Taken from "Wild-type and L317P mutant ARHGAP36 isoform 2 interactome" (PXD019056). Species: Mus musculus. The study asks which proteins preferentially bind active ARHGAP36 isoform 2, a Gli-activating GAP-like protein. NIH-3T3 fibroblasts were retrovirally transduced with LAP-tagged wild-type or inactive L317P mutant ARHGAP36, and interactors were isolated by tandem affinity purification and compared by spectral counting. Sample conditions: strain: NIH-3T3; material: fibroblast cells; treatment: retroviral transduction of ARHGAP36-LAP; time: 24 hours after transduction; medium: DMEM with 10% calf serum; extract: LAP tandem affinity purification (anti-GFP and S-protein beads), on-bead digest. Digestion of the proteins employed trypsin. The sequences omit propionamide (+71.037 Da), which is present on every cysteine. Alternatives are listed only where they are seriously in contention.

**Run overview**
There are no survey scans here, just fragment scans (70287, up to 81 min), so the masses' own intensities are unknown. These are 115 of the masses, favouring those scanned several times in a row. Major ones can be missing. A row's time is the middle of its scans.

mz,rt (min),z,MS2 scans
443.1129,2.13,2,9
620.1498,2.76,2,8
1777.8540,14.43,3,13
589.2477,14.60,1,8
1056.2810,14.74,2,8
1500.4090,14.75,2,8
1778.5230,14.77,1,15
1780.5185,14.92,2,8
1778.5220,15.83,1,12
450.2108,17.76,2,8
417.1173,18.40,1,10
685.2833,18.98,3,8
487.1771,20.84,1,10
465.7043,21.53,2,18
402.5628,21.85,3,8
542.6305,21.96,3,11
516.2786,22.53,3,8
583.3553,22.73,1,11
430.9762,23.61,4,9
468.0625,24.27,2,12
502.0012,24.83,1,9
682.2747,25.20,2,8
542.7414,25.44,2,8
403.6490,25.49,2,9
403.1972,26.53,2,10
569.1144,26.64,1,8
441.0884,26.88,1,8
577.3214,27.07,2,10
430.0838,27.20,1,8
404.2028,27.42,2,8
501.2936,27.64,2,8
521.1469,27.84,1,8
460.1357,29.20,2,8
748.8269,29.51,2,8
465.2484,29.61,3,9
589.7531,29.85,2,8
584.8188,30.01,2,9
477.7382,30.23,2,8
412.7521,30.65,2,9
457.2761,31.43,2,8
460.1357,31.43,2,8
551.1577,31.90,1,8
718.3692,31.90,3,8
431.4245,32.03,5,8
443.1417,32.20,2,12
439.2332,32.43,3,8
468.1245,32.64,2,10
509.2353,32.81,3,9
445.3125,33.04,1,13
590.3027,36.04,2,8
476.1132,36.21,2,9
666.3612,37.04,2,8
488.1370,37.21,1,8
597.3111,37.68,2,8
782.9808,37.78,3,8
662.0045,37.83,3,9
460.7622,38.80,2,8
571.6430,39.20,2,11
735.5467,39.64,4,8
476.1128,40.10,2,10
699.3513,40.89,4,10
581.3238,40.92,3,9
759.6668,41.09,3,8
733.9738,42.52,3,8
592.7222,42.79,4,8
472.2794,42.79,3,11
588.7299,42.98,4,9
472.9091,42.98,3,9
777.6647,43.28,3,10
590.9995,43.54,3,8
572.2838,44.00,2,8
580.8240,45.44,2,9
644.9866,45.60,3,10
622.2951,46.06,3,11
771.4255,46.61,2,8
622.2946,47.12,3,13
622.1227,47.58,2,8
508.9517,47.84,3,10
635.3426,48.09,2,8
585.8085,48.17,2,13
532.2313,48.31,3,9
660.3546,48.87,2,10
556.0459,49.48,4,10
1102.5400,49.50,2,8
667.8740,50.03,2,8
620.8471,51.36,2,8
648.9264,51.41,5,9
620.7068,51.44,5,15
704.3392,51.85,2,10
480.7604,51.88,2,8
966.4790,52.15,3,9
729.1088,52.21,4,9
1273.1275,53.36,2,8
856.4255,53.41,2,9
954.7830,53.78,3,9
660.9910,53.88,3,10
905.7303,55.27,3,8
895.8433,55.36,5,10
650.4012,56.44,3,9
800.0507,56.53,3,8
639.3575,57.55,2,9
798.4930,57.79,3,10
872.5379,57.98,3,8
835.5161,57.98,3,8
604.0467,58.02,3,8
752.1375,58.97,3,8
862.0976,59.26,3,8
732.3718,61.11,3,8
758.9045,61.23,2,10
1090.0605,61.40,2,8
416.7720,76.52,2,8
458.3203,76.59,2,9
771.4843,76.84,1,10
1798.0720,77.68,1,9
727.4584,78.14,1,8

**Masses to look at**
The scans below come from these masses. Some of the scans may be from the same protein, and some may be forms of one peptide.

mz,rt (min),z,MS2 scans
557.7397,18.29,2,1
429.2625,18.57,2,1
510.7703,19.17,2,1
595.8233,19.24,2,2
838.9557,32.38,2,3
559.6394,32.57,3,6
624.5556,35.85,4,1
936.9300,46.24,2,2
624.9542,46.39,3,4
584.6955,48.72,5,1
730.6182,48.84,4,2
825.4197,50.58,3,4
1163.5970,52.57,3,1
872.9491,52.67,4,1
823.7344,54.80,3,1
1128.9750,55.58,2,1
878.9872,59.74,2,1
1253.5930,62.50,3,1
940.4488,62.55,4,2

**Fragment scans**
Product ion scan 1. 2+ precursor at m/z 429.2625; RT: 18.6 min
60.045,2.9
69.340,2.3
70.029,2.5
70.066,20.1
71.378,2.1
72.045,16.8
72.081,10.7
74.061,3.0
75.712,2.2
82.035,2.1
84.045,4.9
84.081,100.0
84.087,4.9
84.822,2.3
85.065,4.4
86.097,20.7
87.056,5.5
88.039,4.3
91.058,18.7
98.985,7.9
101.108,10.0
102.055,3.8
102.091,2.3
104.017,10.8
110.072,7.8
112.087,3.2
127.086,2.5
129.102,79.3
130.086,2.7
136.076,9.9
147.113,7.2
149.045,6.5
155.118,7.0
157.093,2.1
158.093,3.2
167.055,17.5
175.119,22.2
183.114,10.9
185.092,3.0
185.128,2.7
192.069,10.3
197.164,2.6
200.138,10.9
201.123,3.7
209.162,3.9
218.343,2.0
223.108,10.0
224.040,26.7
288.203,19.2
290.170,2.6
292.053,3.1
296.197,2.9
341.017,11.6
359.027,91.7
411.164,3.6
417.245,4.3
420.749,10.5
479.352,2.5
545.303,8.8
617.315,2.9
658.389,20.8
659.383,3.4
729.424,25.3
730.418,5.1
Rank 1: KALQELR
How sure: firm
Source protein: KN motif and ankyrin repeat domain-containing protein 2 (Kank2, Q8BX02) (or a close relative)
Peak identities: imm(E-H2O) at 84.045 | imm(K-NH3) at 84.081 | imm(L/I) at 86.097 | a1 at 101.108 | imm(E) at 102.055 | imm(R-NH3) at 112.087 | y1-NH3 at 158.093 | y1 at 175.119 | b2-NH3 at 183.114 | b2 at 200.138 | y2 at 288.203 | b3-NH3 at 296.197 | y3 at 417.245 | prec-NH3++ at 420.749 | y4 at 545.303 | y5 at 658.389 | y6 at 729.424

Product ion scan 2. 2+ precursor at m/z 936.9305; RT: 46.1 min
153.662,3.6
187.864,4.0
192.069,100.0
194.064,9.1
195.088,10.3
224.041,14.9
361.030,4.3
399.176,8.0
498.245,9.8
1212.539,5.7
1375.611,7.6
Rank 1: HGGFVYYQEGCCLVR
How sure: good
Source protein: Prolyl endopeptidase-like (Prepl, Q8C167)
Peak identities: b2 at 195.088 | b4 at 399.176 | b5 at 498.245 | y9 at 1212.539 | y10 at 1375.611

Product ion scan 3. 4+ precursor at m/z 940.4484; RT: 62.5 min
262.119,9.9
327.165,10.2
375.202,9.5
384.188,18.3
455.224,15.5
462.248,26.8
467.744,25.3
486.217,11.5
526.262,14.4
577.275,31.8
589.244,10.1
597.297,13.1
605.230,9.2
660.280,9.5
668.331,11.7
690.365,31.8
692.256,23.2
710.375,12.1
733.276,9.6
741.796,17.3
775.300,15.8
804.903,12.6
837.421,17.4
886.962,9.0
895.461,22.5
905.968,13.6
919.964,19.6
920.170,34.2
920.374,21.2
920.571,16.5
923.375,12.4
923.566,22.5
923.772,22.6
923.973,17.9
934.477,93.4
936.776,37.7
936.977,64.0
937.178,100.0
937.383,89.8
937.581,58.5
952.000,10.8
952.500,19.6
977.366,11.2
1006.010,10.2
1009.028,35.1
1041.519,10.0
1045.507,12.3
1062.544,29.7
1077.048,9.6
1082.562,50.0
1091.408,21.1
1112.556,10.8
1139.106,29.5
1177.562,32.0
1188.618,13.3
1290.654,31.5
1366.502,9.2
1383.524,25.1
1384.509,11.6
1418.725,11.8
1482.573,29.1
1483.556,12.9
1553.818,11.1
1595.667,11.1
Rank 1: SKDEEADSDNYEVLFNLEELKLDQPFIDCIR
How sure: firm
Source protein: Prolyl endopeptidase-like (Prepl, Q8C167)
Peak identities: int. FN at 262.119 | int. LFN at 375.202 | y3 at 462.248 | y7++ at 467.744 | int. NLEE at 486.217 | y4 at 577.275 | b5 at 589.244 | b6 at 660.280 | y5 at 690.365 | b12++ at 692.256 | b13-NH3++ at 733.276 | b13++ at 741.796 | b7 at 775.300 | y6 at 837.421 | y14-NH3++ at 886.962 | y14++ at 895.461 | b16-NH3++ at 920.374 | y7 at 934.477 | y15++ at 952.000 | y15++ iso1 at 952.500 | b9 at 977.366 | y16++ at 1009.028 | y8-NH3 at 1045.507 | y8 at 1062.544 | y17++ at 1082.562 | b10 at 1091.408 | y18++ at 1139.106 | y9 at 1177.562 | y19++ at 1188.618 | y10 at 1290.654 | b12-NH3 at 1366.502 | b12 at 1383.524 | y11 at 1418.725 | b13 at 1482.573 | b14 at 1595.667

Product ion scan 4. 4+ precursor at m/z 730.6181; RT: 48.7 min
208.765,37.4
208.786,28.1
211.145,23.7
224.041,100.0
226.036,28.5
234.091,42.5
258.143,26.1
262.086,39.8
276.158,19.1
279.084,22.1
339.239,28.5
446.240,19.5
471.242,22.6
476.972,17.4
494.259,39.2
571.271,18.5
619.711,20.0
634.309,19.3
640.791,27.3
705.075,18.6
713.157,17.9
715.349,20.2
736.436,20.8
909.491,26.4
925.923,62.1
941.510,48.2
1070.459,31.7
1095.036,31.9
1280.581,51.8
Rank 1: SCKDLLPIKPESEKPISENMDAFEK
How sure: good
Source protein: Prolyl endopeptidase-like (Prepl, Q8C167)
Peak identities: int. LP at 211.145 | a2 at 234.091 | y2-H2O at 258.143 | b2 at 262.086 | y2 at 276.158 | int. PIK at 339.239 | y4 at 494.259 | int. PESEK at 571.271 | y11++ at 640.791 | y16++ at 925.923 | b8 at 941.510 | y9 at 1070.459 | y19++ at 1095.036 | y11 at 1280.581

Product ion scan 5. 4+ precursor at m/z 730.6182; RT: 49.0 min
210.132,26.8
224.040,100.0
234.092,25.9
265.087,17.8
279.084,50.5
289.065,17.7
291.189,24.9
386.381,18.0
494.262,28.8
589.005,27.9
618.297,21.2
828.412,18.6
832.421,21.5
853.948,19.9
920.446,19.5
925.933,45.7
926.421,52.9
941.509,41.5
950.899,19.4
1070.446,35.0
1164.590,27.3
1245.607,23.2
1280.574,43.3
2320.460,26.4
Same precursor as scan 4 and at about the same time. Shared peaks include that scan's b8, y4, y9, y11 and y16++.
Rank 1: SCKDLLPIKPESEKPISENMDAFEK
How sure: good
Source protein: Prolyl endopeptidase-like (Prepl, Q8C167)
Peak identities: a2 at 234.092 | y4 at 494.262 | b5 at 618.297 | b7 at 828.412 | y16++ at 925.933 | b8 at 941.509 | y9 at 1070.446 | y11 at 1280.574

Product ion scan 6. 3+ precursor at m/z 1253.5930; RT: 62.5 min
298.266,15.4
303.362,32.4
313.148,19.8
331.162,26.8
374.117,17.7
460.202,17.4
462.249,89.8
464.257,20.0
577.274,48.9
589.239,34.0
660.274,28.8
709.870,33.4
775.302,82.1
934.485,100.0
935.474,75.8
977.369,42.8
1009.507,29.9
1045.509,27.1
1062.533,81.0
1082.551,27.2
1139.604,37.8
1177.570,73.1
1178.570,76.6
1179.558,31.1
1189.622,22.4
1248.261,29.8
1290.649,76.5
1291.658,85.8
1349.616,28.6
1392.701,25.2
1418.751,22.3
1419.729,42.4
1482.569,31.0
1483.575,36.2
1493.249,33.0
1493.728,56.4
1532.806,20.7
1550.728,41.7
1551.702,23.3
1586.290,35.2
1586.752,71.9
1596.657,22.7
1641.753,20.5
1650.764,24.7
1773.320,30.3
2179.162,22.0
Same neutral mass as scan 3, in a different charge state and at about the same time. Recurring here: scan 3's y3, y4, y7, y8, y9, y10, y11 and y17++.
Rank 1: SKDEEADSDNYEVLFNLEELKLDQPFIDCIR
How sure: firm
Source protein: Prolyl endopeptidase-like (Prepl, Q8C167)
Peak identities: b3-H2O at 313.148 | b3 at 331.162 | int. DEE at 374.117 | b4 at 460.202 | y3 at 462.249 | y4 at 577.274 | b5 at 589.239 | b6 at 660.274 | y11++ at 709.870 | b7 at 775.302 | y7 at 934.485 | b9 at 977.369 | y8-NH3 at 1045.509 | y8 at 1062.533 | y17++ at 1082.551 | y9 at 1177.570 | y9 iso1 at 1178.570 | y10 at 1290.649 | y10 iso1 at 1291.658 | y11 at 1418.751 | b13 at 1482.569 | b13 iso1 at 1483.575 | y27-NH3++ at 1641.753

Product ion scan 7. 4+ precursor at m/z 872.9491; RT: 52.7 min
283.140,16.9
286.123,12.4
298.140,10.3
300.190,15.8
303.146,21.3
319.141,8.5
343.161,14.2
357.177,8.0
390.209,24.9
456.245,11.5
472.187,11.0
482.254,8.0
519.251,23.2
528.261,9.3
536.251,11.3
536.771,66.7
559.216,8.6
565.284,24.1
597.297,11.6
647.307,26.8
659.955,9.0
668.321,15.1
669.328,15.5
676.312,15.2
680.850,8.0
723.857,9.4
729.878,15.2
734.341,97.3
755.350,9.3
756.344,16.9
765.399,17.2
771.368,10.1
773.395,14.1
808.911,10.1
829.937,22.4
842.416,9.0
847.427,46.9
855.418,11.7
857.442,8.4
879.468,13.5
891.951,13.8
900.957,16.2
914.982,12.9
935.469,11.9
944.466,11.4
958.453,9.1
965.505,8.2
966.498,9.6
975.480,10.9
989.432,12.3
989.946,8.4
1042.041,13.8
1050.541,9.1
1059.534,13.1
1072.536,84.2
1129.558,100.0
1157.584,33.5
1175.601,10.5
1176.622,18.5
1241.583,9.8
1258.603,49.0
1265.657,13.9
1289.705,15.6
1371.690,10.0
Rank 1: VLSPAECPQLRPPGAAVATTSLEGPQLSQESQR
How sure: firm
Source protein: KN motif and ankyrin repeat domain-containing protein 2 (Kank2, Q8BX02)
Peak identities: int. GPQ at 283.140 | int. PAE at 298.140 | b3 at 300.190 | y3 at 390.209 | int. PAEC at 472.187 | y4 at 519.251 | y9-NH3++ at 528.261 | y9++ at 536.771 | y10++ at 565.284 | y5 at 647.307 | y6 at 734.341 | b7 at 771.368 | b16++ at 829.937 | y7 at 847.427 | b17++ at 879.468 | b18++ at 914.982 | y8-NH3 at 958.453 | b19++ at 965.505 | y8 at 975.480 | b21-H2O++ at 1050.541 | b21++ at 1059.534 | y9 at 1072.536 | y10 at 1129.558 | y11-NH3 at 1241.583 | y11 at 1258.603 | b11 at 1265.657 | y12 at 1371.690

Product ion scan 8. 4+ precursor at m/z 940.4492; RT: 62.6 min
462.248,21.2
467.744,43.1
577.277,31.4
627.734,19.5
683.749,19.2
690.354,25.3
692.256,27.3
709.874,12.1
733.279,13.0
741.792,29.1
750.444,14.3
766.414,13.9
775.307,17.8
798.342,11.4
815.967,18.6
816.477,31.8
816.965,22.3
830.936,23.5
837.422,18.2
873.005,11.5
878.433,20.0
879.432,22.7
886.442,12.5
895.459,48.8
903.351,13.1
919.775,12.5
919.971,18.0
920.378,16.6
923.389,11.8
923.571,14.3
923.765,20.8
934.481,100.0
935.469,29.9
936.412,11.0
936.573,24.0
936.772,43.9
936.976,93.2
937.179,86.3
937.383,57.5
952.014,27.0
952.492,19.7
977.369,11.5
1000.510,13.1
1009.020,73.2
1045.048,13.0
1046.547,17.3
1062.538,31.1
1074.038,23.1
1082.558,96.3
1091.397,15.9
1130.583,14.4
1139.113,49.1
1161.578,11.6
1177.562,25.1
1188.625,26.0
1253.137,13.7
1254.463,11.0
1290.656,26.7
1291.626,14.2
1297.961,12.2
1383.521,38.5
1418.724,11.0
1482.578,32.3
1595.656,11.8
Same precursor as scan 3 and at about the same time. Recurring here: that scan's y10, y11, y14++, y15++, y16++, y17++, y18++ and y19++.
Rank 1: SKDEEADSDNYEVLFNLEELKLDQPFIDCIR
How sure: firm
Source protein: Prolyl endopeptidase-like (Prepl, Q8C167)
Peak identities: y3 at 462.248 | y7++ at 467.744 | y4 at 577.277 | b11++ at 627.734 | b12-NH3++ at 683.749 | y5 at 690.354 | b12++ at 692.256 | y11++ at 709.874 | b13-NH3++ at 733.279 | b13++ at 741.792 | y12++ at 766.414 | b7 at 775.307 | b14++ at 798.342 | y13++ at 830.936 | y6 at 837.422 | y14-H2O++ at 886.442 | y14++ at 895.459 | b16-NH3++ at 920.378 | y7 at 934.481 | y15++ at 952.014 | b9 at 977.369 | y16-NH3++ at 1000.510 | y16++ at 1009.020 | y8 at 1062.538 | y17-NH3++ at 1074.038 | y17++ at 1082.558 | b10 at 1091.397 | y18-NH3++ at 1130.583 | y18++ at 1139.113 | y9 at 1177.562 | y19++ at 1188.625 | y20++ at 1253.137 | b11 at 1254.463 | y10 at 1290.656 | b22++ at 1291.626 | b12 at 1383.521 | y11 at 1418.724 | b13 at 1482.578 | b14 at 1595.656

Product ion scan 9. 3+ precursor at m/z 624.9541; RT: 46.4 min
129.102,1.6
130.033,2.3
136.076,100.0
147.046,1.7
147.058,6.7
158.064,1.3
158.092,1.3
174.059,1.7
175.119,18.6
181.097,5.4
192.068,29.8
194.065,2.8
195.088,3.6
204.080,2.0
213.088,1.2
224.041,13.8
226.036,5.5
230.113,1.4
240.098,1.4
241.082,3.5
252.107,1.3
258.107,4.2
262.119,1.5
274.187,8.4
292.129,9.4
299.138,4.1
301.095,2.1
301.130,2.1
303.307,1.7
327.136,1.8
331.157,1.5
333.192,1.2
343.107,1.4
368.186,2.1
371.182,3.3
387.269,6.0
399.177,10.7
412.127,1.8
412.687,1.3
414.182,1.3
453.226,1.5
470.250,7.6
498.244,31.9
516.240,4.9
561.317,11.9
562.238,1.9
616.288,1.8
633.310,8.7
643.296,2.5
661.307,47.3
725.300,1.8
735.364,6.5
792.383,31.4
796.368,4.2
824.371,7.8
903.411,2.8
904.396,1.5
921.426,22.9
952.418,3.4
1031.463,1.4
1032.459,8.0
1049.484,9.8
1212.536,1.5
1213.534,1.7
The same neutral mass as scan 2, at another charge and at about the same time. The peaks in common include scan 2's b2, b4, b5 and y9.
Rank 1: HGGFVYYQEGCCLVR
How sure: firm
Source protein: Prolyl endopeptidase-like (Prepl, Q8C167)
Peak identities: imm(Y) at 136.076 | y1-NH3 at 158.092 | y1 at 175.119 | b2 at 195.088 | int. QE-CO at 230.113 | int. QE-H2O at 240.098 | b3 at 252.107 | int. QE at 258.107 | int. GGF at 262.119 | y2 at 274.187 | int. YQ at 292.129 | b6++ at 331.157 | y5++ at 368.186 | a4 at 371.182 | y3 at 387.269 | b4 at 399.177 | b7++ at 412.687 | a5 at 470.250 | b5 at 498.244 | y8-H2O++ at 516.240 | y4 at 561.317 | a6 at 633.310 | b6-H2O at 643.296 | b6 at 661.307 | y5 at 735.364 | y6 at 792.383 | b7 at 824.371 | y7-H2O at 903.411 | y7-NH3 at 904.396 | y7 at 921.426 | y8-NH3 at 1032.459 | y8 at 1049.484 | y9 at 1212.536 | y9 iso1 at 1213.534

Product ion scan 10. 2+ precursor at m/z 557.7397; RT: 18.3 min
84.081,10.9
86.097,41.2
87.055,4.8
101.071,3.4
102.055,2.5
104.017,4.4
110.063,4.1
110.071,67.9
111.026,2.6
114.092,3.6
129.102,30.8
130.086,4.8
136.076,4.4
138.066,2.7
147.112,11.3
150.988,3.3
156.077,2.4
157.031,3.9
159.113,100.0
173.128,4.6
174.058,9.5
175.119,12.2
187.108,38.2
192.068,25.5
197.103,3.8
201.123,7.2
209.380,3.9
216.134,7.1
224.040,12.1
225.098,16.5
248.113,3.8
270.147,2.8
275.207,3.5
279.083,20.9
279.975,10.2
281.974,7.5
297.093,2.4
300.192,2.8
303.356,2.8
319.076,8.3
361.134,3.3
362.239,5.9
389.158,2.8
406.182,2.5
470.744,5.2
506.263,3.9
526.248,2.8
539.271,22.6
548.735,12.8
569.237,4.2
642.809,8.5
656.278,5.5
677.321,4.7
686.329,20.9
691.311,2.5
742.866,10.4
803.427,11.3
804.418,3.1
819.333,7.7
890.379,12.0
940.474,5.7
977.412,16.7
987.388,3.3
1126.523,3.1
Rank 1: HSAYSYCGR
How sure: firm
Source protein: KN motif and ankyrin repeat domain-containing protein 2 (Kank2, Q8BX02)
Peak identities: imm(H) at 110.071 | imm(Y) at 136.076 | y1 at 175.119 | a2 at 197.103 | b2 at 225.098 | y3-NH3 at 389.158 | y3 at 406.182 | prec-H2O++ at 548.735 | y5 at 656.278 | y6 at 819.333 | y7 at 890.379 | y8 at 977.412

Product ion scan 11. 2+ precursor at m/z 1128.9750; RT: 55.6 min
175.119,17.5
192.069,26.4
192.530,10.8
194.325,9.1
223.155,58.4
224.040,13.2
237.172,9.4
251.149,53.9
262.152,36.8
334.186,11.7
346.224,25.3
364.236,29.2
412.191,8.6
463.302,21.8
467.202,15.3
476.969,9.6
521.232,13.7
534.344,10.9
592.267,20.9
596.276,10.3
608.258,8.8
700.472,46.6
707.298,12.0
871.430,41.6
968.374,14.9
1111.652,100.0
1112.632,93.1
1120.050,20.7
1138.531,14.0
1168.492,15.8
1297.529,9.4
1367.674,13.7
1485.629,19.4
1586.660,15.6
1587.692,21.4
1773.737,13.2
Rank 1: GPGSWWTSTESLCSDASGDSR
How sure: firm
Source protein: KN motif and ankyrin repeat domain-containing protein 2 (Kank2, Q8BX02)
Peak identities: y1 at 175.119 | y2 at 262.152 | b5-H2O at 467.202 | y5 at 521.232 | y6 at 592.267 | y7 at 707.298 | y9 at 968.374 | y11 at 1168.492 | y12 at 1297.529 | y15 at 1586.660

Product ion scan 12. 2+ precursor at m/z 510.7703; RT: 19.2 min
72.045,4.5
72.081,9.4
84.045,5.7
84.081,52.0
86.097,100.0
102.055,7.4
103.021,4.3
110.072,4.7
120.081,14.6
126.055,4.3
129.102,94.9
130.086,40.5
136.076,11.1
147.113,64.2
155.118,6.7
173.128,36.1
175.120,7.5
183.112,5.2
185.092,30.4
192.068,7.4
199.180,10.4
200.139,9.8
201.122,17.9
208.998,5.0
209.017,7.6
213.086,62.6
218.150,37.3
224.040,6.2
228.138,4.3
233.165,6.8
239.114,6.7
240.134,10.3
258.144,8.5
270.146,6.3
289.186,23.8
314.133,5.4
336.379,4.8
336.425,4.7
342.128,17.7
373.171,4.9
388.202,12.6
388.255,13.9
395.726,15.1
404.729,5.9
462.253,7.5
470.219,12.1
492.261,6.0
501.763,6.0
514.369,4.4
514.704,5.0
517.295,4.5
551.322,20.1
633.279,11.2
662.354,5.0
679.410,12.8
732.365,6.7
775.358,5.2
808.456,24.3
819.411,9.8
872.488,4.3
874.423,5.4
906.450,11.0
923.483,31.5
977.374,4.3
Rank 1: PDEKYVAAK
How sure: firm
Source protein: Prolyl endopeptidase-like (Prepl, Q8C167)
Peak identities: imm(V) at 72.081 | imm(E-H2O) at 84.045 | imm(K-NH3) at 84.081 | imm(E) at 102.055 | y1-H2O at 129.102 | y1-NH3 at 130.086 | imm(Y) at 136.076 | y1 at 147.113 | a2 at 185.092 | y2-H2O at 200.139 | y2-NH3 at 201.122 | b2 at 213.086 | y2 at 218.150 | int. EK-H2O at 240.134 | int. EK at 258.144 | y3 at 289.186 | a3 at 314.133 | b3 at 342.128 | int. DEK at 373.171 | y4 at 388.255 | y7-H2O++ at 395.726 | y7++ at 404.729 | b4 at 470.219 | prec-H2O++ at 501.763 | y5 at 551.322 | b5 at 633.279 | y6 at 679.410 | b6 at 732.365 | y7 at 808.456 | b8 at 874.423 | y8-NH3 at 906.450 | y8 at 923.483

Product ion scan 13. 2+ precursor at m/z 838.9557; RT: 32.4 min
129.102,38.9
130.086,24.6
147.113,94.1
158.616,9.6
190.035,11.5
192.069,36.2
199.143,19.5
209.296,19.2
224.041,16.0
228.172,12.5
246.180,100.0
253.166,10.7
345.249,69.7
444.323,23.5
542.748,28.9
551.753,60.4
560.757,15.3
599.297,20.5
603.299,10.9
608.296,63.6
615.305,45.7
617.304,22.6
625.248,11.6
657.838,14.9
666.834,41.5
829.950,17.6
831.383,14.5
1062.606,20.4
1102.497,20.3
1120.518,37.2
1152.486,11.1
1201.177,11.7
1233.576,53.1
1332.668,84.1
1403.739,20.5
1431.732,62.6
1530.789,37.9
Rank 1: IRTEDSETSTLVVVK
How sure: firm
Source protein: Prolyl endopeptidase-like (Prepl, Q8C167)
Peak identities: y1-H2O at 129.102 | y1-NH3 at 130.086 | y1 at 147.113 | int. VV at 199.143 | y2-H2O at 228.172 | y2 at 246.180 | b2-NH3 at 253.166 | y3 at 345.249 | y4 at 444.323 | b10-H2O++ at 551.753 | b10++ at 560.757 | b11-H2O++ at 608.296 | b5 at 615.305 | b11++ at 617.304 | b12-H2O++ at 657.838 | b12++ at 666.834 | prec-H2O++ at 829.950 | b7 at 831.383 | y10 at 1062.606 | b10-H2O at 1102.497 | b10 at 1120.518 | b11 at 1233.576 | b12 at 1332.668 | a13 at 1403.739 | b13 at 1431.732 | b14 at 1530.789

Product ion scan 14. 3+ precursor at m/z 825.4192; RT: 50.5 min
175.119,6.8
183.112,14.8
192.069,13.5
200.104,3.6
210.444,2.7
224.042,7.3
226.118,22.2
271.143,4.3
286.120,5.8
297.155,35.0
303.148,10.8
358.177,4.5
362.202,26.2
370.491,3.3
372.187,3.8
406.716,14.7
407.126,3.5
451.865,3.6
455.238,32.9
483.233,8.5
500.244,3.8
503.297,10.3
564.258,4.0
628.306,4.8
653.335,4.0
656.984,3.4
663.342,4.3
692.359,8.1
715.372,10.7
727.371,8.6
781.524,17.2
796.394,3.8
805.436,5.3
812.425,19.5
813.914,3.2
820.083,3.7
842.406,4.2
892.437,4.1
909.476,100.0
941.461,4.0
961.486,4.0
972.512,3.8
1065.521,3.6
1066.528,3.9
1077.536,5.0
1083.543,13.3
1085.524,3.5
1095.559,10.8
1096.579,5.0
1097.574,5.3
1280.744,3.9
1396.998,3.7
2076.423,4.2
Rank 1: AAQTQQVDLQPQAWPPPDTQVR
How sure: firm
Source protein: KN motif and ankyrin repeat domain-containing protein 2 (Kank2, Q8BX02)
Peak identities: y1 at 175.119 | int. AQ at 200.104 | int. QP at 226.118 | b3 at 271.143 | int. PQA at 297.155 | b4 at 372.187 | y7++ at 406.716 | y8++ at 455.238 | int. PQAW at 483.233 | b5 at 500.244 | y4 at 503.297 | b6 at 628.306 | y6 at 715.372 | b7 at 727.371 | y7 at 812.425 | b8 at 842.406 | y8-NH3 at 892.437 | y8 at 909.476 | b10-H2O at 1065.521 | b10-NH3 at 1066.528 | y9-H2O at 1077.536 | b10 at 1083.543 | y9 at 1095.559

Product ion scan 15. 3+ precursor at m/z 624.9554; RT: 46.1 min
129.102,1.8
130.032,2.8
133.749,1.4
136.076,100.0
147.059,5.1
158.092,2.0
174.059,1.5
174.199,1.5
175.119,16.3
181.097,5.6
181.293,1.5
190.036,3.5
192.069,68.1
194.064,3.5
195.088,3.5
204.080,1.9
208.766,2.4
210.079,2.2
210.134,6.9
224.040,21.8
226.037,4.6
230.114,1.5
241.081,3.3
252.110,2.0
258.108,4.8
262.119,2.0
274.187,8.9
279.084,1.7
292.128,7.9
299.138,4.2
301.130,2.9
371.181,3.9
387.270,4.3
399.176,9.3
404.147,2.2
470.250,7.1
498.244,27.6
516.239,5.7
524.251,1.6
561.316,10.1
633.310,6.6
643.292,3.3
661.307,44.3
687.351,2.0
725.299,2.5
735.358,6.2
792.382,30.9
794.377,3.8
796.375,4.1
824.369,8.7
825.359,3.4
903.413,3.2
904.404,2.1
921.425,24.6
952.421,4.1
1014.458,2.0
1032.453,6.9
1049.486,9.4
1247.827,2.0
The same neutral mass as scan 2, in a different charge state and at about the same time. Recurring here: that scan's b2, b4 and b5.
Rank 1: HGGFVYYQEGCCLVR
How sure: firm
Source protein: Prolyl endopeptidase-like (Prepl, Q8C167)
Peak identities: imm(Y) at 136.076 | y1-NH3 at 158.092 | y1 at 175.119 | b2 at 195.088 | int. QE-CO at 230.114 | b3 at 252.110 | int. QE at 258.108 | int. GGF at 262.119 | y2 at 274.187 | int. YQ at 292.128 | a4 at 371.181 | y3 at 387.270 | b4 at 399.176 | a5 at 470.250 | b5 at 498.244 | y8-H2O++ at 516.239 | y4 at 561.316 | a6 at 633.310 | b6-H2O at 643.292 | b6 at 661.307 | y5 at 735.358 | y6 at 792.382 | a7 at 796.375 | b7 at 824.369 | y7-H2O at 903.413 | y7-NH3 at 904.404 | y7 at 921.425 | b8 at 952.421 | y8-NH3 at 1032.453 | y8 at 1049.486

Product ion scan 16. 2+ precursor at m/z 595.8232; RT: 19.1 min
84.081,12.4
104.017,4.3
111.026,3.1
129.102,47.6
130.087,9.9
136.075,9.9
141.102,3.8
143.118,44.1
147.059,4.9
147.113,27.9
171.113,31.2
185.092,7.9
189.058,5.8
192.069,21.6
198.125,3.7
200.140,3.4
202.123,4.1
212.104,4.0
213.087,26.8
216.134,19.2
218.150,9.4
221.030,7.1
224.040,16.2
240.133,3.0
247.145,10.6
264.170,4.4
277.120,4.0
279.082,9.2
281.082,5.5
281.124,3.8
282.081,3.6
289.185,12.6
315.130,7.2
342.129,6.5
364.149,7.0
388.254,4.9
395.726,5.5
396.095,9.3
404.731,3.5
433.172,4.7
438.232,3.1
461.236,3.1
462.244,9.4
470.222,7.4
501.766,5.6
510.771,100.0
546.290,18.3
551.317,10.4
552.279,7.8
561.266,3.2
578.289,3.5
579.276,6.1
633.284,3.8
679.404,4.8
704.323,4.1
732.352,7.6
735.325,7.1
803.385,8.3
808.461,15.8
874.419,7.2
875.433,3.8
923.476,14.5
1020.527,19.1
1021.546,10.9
Relative to scan 12, this peptide measures about 170.11 Da heavier. Shared peaks include that scan's y2, y3, y4, y5, y6, y7, y7++ and y8. Shifted by that mass: that scan's b5 to 803.385 (b7 here).
Rank 1: VAPDEKYVAAK
How sure: firm
Source protein: Prolyl endopeptidase-like (Prepl, Q8C167)
Peak identities: imm(K-NH3) at 84.081 | y1-H2O at 129.102 | y1-NH3 at 130.087 | imm(Y) at 136.075 | a2 at 143.118 | y1 at 147.113 | b2 at 171.113 | int. PD-CO at 185.092 | y2-H2O at 200.140 | int. PD at 213.087 | y2 at 218.150 | y3 at 289.185 | int. PDE at 342.129 | y4 at 388.254 | y7-H2O++ at 395.726 | y7++ at 404.731 | y8++ at 462.244 | int. PDEK at 470.222 | y9-H2O++ at 501.766 | y9++ at 510.771 | y10++ at 546.290 | y5 at 551.317 | int. PDEKY at 633.284 | y6 at 679.404 | int. PDEKYV at 732.352 | b7 at 803.385 | y7 at 808.461 | y8 at 923.476 | y9 at 1020.527

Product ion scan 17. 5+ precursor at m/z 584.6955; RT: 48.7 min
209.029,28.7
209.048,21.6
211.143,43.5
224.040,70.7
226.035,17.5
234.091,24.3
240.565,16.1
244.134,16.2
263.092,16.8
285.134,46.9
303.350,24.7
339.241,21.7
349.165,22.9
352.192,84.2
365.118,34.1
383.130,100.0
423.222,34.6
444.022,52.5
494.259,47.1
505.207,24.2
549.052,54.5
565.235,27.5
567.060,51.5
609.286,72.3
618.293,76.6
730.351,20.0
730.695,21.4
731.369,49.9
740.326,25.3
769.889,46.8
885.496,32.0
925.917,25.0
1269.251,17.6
The same neutral mass as scan 5, at another charge and at about the same time. The peaks in common include scan 5's b5, y4 and y16++.
Rank 1: SCKDLLPIKPESEKPISENMDAFEK
How sure: good
Source protein: Prolyl endopeptidase-like (Prepl, Q8C167)
Peak identities: a2 at 234.091 | y3 at 423.222 | y4 at 494.259 | b4 at 505.207 | y5 at 609.286 | b5 at 618.293 | y19+++ at 730.351 | b6 at 731.369 | y6 at 740.326 | y16++ at 925.917

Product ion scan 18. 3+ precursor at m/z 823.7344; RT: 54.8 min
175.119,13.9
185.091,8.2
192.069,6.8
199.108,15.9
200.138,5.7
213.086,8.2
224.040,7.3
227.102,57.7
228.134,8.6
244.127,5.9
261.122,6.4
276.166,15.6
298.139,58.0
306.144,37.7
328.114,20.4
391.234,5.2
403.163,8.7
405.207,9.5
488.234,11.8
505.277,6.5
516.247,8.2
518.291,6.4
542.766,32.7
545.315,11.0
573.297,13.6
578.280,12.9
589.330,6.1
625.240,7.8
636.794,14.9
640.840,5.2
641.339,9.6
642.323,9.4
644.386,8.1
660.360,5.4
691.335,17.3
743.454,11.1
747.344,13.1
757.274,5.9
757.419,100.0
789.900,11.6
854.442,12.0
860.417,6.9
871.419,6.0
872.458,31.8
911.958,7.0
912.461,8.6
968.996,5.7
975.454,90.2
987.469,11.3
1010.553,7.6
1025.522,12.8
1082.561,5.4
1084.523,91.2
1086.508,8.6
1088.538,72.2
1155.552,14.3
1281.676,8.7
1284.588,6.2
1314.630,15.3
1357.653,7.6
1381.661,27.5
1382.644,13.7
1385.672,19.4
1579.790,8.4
Rank 1: SRSELCLDLPEAPDDPAALETR
How sure: firm
Source protein: KN motif and ankyrin repeat domain-containing protein 2 (Kank2, Q8BX02)
Peak identities: y1 at 175.119 | int. PD-CO at 185.091 | int. PE-CO at 199.108 | int. PD at 213.086 | int. PE at 227.102 | y2 at 276.166 | int. PEA at 298.139 | int. PDD at 328.114 | int. CLD at 403.163 | y3 at 405.207 | b8++ at 488.234 | int. LCLD at 516.247 | y4 at 518.291 | y10++ at 542.766 | b5 at 573.297 | y11++ at 578.280 | y5 at 589.330 | int. PEAPDD at 625.240 | y6 at 660.360 | y13++ at 691.335 | b6 at 747.344 | y7 at 757.419 | y8-H2O at 854.442 | b7 at 860.417 | b8 at 975.454 | y9 at 987.469 | y10 at 1084.523 | b9 at 1088.538 | y11 at 1155.552 | y12 at 1284.588 | b11 at 1314.630 | y13 at 1381.661 | b12 at 1385.672
Probable second peptide in the scan: TGFINLDKPSNPSSHEVVAWIR (3+), giving b3 at 306.144 | y4 at 545.315 | y5 at 644.386 | y6 at 743.454

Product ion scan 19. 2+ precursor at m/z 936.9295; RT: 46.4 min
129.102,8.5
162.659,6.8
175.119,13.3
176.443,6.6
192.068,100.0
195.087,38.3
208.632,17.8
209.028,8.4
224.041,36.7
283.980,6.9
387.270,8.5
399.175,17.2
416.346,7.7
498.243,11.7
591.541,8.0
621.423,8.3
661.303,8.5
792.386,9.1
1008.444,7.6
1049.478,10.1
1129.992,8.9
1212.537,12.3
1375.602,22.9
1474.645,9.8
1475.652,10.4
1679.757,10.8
Same neutral mass as scan 15, at another charge and at about the same time. Recurring here: scan 15's b2, b4, b5, b6, y1, y3, y6 and y8.
Rank 1: HGGFVYYQEGCCLVR
How sure: firm
Source protein: Prolyl endopeptidase-like (Prepl, Q8C167)
Peak identities: y1 at 175.119 | b2 at 195.087 | y3 at 387.270 | b4 at 399.175 | b5 at 498.243 | b6 at 661.303 | y6 at 792.386 | y8 at 1049.478 | y9 at 1212.537 | y10 at 1375.602

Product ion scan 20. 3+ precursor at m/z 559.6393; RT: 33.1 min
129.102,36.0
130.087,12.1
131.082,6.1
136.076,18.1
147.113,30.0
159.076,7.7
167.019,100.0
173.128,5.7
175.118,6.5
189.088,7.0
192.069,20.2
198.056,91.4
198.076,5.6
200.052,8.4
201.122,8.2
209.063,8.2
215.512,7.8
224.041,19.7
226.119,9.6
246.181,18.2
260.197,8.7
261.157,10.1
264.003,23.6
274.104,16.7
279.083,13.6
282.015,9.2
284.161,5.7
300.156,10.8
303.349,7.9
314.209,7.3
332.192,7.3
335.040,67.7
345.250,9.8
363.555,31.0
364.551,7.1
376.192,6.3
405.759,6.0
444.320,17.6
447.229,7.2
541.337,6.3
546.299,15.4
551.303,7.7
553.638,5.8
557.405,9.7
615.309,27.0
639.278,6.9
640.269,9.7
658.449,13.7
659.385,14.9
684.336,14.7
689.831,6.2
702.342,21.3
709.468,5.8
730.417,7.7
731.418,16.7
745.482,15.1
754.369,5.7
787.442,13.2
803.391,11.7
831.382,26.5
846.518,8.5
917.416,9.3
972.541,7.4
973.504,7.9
Same neutral mass as scan 13, in a different charge state. The peaks in common include that scan's b5, b7, y1, y2, y3 and y4.
Rank 1: IRTEDSETSTLVVVK
How sure: firm
Source protein: Prolyl endopeptidase-like (Prepl, Q8C167)
Peak identities: y1-H2O at 129.102 | y1-NH3 at 130.087 | y1 at 147.113 | y3++ at 173.128 | y2 at 246.181 | int. TLV at 314.209 | y3 at 345.250 | y4 at 444.320 | prec-H2O+++ at 553.638 | y5 at 557.405 | b5 at 615.309 | y6 at 658.449 | b6-H2O at 684.336 | b6 at 702.342 | y7 at 745.482 | a7 at 803.391 | b7 at 831.382
Probable second peptide in the scan: SADIALVAGGSR (2+), giving b2 at 159.076 | y1 at 175.118 | b3 at 274.104 | y4 at 376.192 | y5 at 447.229 | y6 at 546.299 | y7 at 659.385 | y8 at 730.417

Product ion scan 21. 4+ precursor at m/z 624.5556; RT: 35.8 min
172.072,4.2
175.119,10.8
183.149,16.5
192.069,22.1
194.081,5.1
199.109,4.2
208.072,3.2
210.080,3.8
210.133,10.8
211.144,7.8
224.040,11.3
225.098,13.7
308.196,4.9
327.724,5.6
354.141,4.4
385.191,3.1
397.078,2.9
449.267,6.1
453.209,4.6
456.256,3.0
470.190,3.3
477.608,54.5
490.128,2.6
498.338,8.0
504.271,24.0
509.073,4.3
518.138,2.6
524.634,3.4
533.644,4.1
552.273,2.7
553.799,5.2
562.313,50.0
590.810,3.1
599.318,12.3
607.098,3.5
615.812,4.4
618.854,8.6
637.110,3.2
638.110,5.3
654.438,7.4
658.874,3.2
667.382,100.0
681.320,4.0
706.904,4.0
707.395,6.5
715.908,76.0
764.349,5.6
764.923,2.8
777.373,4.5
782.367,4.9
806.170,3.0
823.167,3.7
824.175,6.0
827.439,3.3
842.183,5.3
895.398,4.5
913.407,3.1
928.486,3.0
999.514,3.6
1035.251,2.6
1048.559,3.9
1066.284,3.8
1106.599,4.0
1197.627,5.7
Rank 1: SHEVVETMCPLPTATTGNVHTAK picked at isotope +1
How sure: good
Source protein: KN motif and ankyrin repeat domain-containing protein 2 (Kank2, Q8BX02)
Peak identities: b2 at 225.098 | b3 at 354.141 | b4 at 453.209 | y4 at 456.256 | b5 at 552.273 | y12++ at 599.318 | b6 at 681.320 | b7-H2O at 764.349 | b7 at 782.367 | y8 at 827.439 | b8-H2O at 895.398 | b8 at 913.407 | y9 at 928.486 | y10 at 999.514 | y12 at 1197.627

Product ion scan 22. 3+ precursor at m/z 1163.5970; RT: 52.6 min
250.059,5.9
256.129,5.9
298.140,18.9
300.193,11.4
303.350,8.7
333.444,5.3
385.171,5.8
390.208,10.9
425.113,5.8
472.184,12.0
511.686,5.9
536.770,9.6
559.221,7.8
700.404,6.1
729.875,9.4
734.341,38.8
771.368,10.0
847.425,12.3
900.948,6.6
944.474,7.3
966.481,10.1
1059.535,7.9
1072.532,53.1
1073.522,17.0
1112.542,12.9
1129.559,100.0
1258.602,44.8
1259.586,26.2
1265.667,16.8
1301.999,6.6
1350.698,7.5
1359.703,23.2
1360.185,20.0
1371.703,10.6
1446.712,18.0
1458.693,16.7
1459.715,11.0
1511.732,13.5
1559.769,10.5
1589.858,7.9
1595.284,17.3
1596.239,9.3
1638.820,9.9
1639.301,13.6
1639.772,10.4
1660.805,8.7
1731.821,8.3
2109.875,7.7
The same neutral mass as scan 7, at another charge and at about the same time. The peaks in common include that scan's y3, y6, y7, y9, y9++, y10, y11 and y12.
Rank 1: VLSPAECPQLRPPGAAVATTSLEGPQLSQESQR
How sure: firm
Source protein: KN motif and ankyrin repeat domain-containing protein 2 (Kank2, Q8BX02)
Peak identities: int. SPA at 256.129 | int. PAE at 298.140 | b3 at 300.193 | int. SPAE at 385.171 | y3 at 390.208 | int. PAEC at 472.184 | y9++ at 536.770 | y13++ at 729.875 | y6 at 734.341 | b7 at 771.368 | y7 at 847.425 | b21++ at 1059.535 | y9 at 1072.532 | y22++ at 1112.542 | y10 at 1129.559 | y11 at 1258.602 | b11 at 1265.667 | y26-H2O++ at 1350.698 | y26++ at 1359.703 | y12 at 1371.703 | y27++ at 1446.712 | y13 at 1458.693 | y14 at 1559.769 | y30++ at 1595.284 | y31++ at 1638.820 | y15 at 1660.805 | y16 at 1731.821

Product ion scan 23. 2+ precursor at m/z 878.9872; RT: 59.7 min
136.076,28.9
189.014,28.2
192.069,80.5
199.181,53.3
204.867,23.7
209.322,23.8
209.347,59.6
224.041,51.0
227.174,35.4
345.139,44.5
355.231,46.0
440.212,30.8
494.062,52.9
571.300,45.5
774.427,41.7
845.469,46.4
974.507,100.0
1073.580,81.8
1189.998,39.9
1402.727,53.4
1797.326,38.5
Rank 1: ILQTDIVEAVDIASAAK
How sure: good
Source protein: WD repeat-containing protein 46 (Wdr46, Q9Z0H1)
Peak identities: a2 at 199.181 | b2 at 227.174 | int. QTD at 345.139 | b3 at 355.231 | b5 at 571.300 | y8 at 774.427 | y9 at 845.469 | y10 at 974.507 | y11 at 1073.580 | y14 at 1402.727

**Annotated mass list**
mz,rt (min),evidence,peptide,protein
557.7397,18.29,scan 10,HSAYSYCGR,Kank2
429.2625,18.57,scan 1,KALQELR,Kank2 (or a close relative)
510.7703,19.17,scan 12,PDEKYVAAK,Prepl
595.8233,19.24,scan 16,VAPDEKYVAAK,Prepl
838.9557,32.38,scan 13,IRTEDSETSTLVVVK,Prepl
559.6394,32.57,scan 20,IRTEDSETSTLVVVK,Prepl
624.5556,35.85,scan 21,SHEVVETMCPLPTATTGNVHTAK picked at isotope +1,Kank2
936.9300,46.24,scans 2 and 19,HGGFVYYQEGCCLVR,Prepl
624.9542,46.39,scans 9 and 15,HGGFVYYQEGCCLVR,Prepl
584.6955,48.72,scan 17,SCKDLLPIKPESEKPISENMDAFEK,Prepl
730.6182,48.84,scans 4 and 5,SCKDLLPIKPESEKPISENMDAFEK,Prepl
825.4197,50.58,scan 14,AAQTQQVDLQPQAWPPPDTQVR,Kank2
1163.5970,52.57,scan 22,VLSPAECPQLRPPGAAVATTSLEGPQLSQESQR,Kank2
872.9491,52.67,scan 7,VLSPAECPQLRPPGAAVATTSLEGPQLSQESQR,Kank2
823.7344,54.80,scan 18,SRSELCLDLPEAPDDPAALETR,Kank2
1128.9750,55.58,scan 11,GPGSWWTSTESLCSDASGDSR,Kank2
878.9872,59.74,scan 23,ILQTDIVEAVDIASAAK,Wdr46
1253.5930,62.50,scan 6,SKDEEADSDNYEVLFNLEELKLDQPFIDCIR,Prepl
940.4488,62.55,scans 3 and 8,SKDEEADSDNYEVLFNLEELKLDQPFIDCIR,Prepl

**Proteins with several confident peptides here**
- Scans 1, 7, 10, 11, 14, 18, 21 and 22: 7 peptides of KN motif and ankyrin repeat domain-containing protein 2 (Kank2, Q8BX02). These scans cover residues 76-105, 246-267, 300-328, 383-405 and 530-562 of its 843 residues. 1 of the peptides could also come from a close relative.
- Scans 2, 3, 4, 5, 6, 8, 9, 12, 13, 15, 16, 17, 19 and 20: 6 peptides of Prolyl endopeptidase-like (Prepl, Q8C167). These scans cover residues 69-93 and 115-186 of its 725 residues.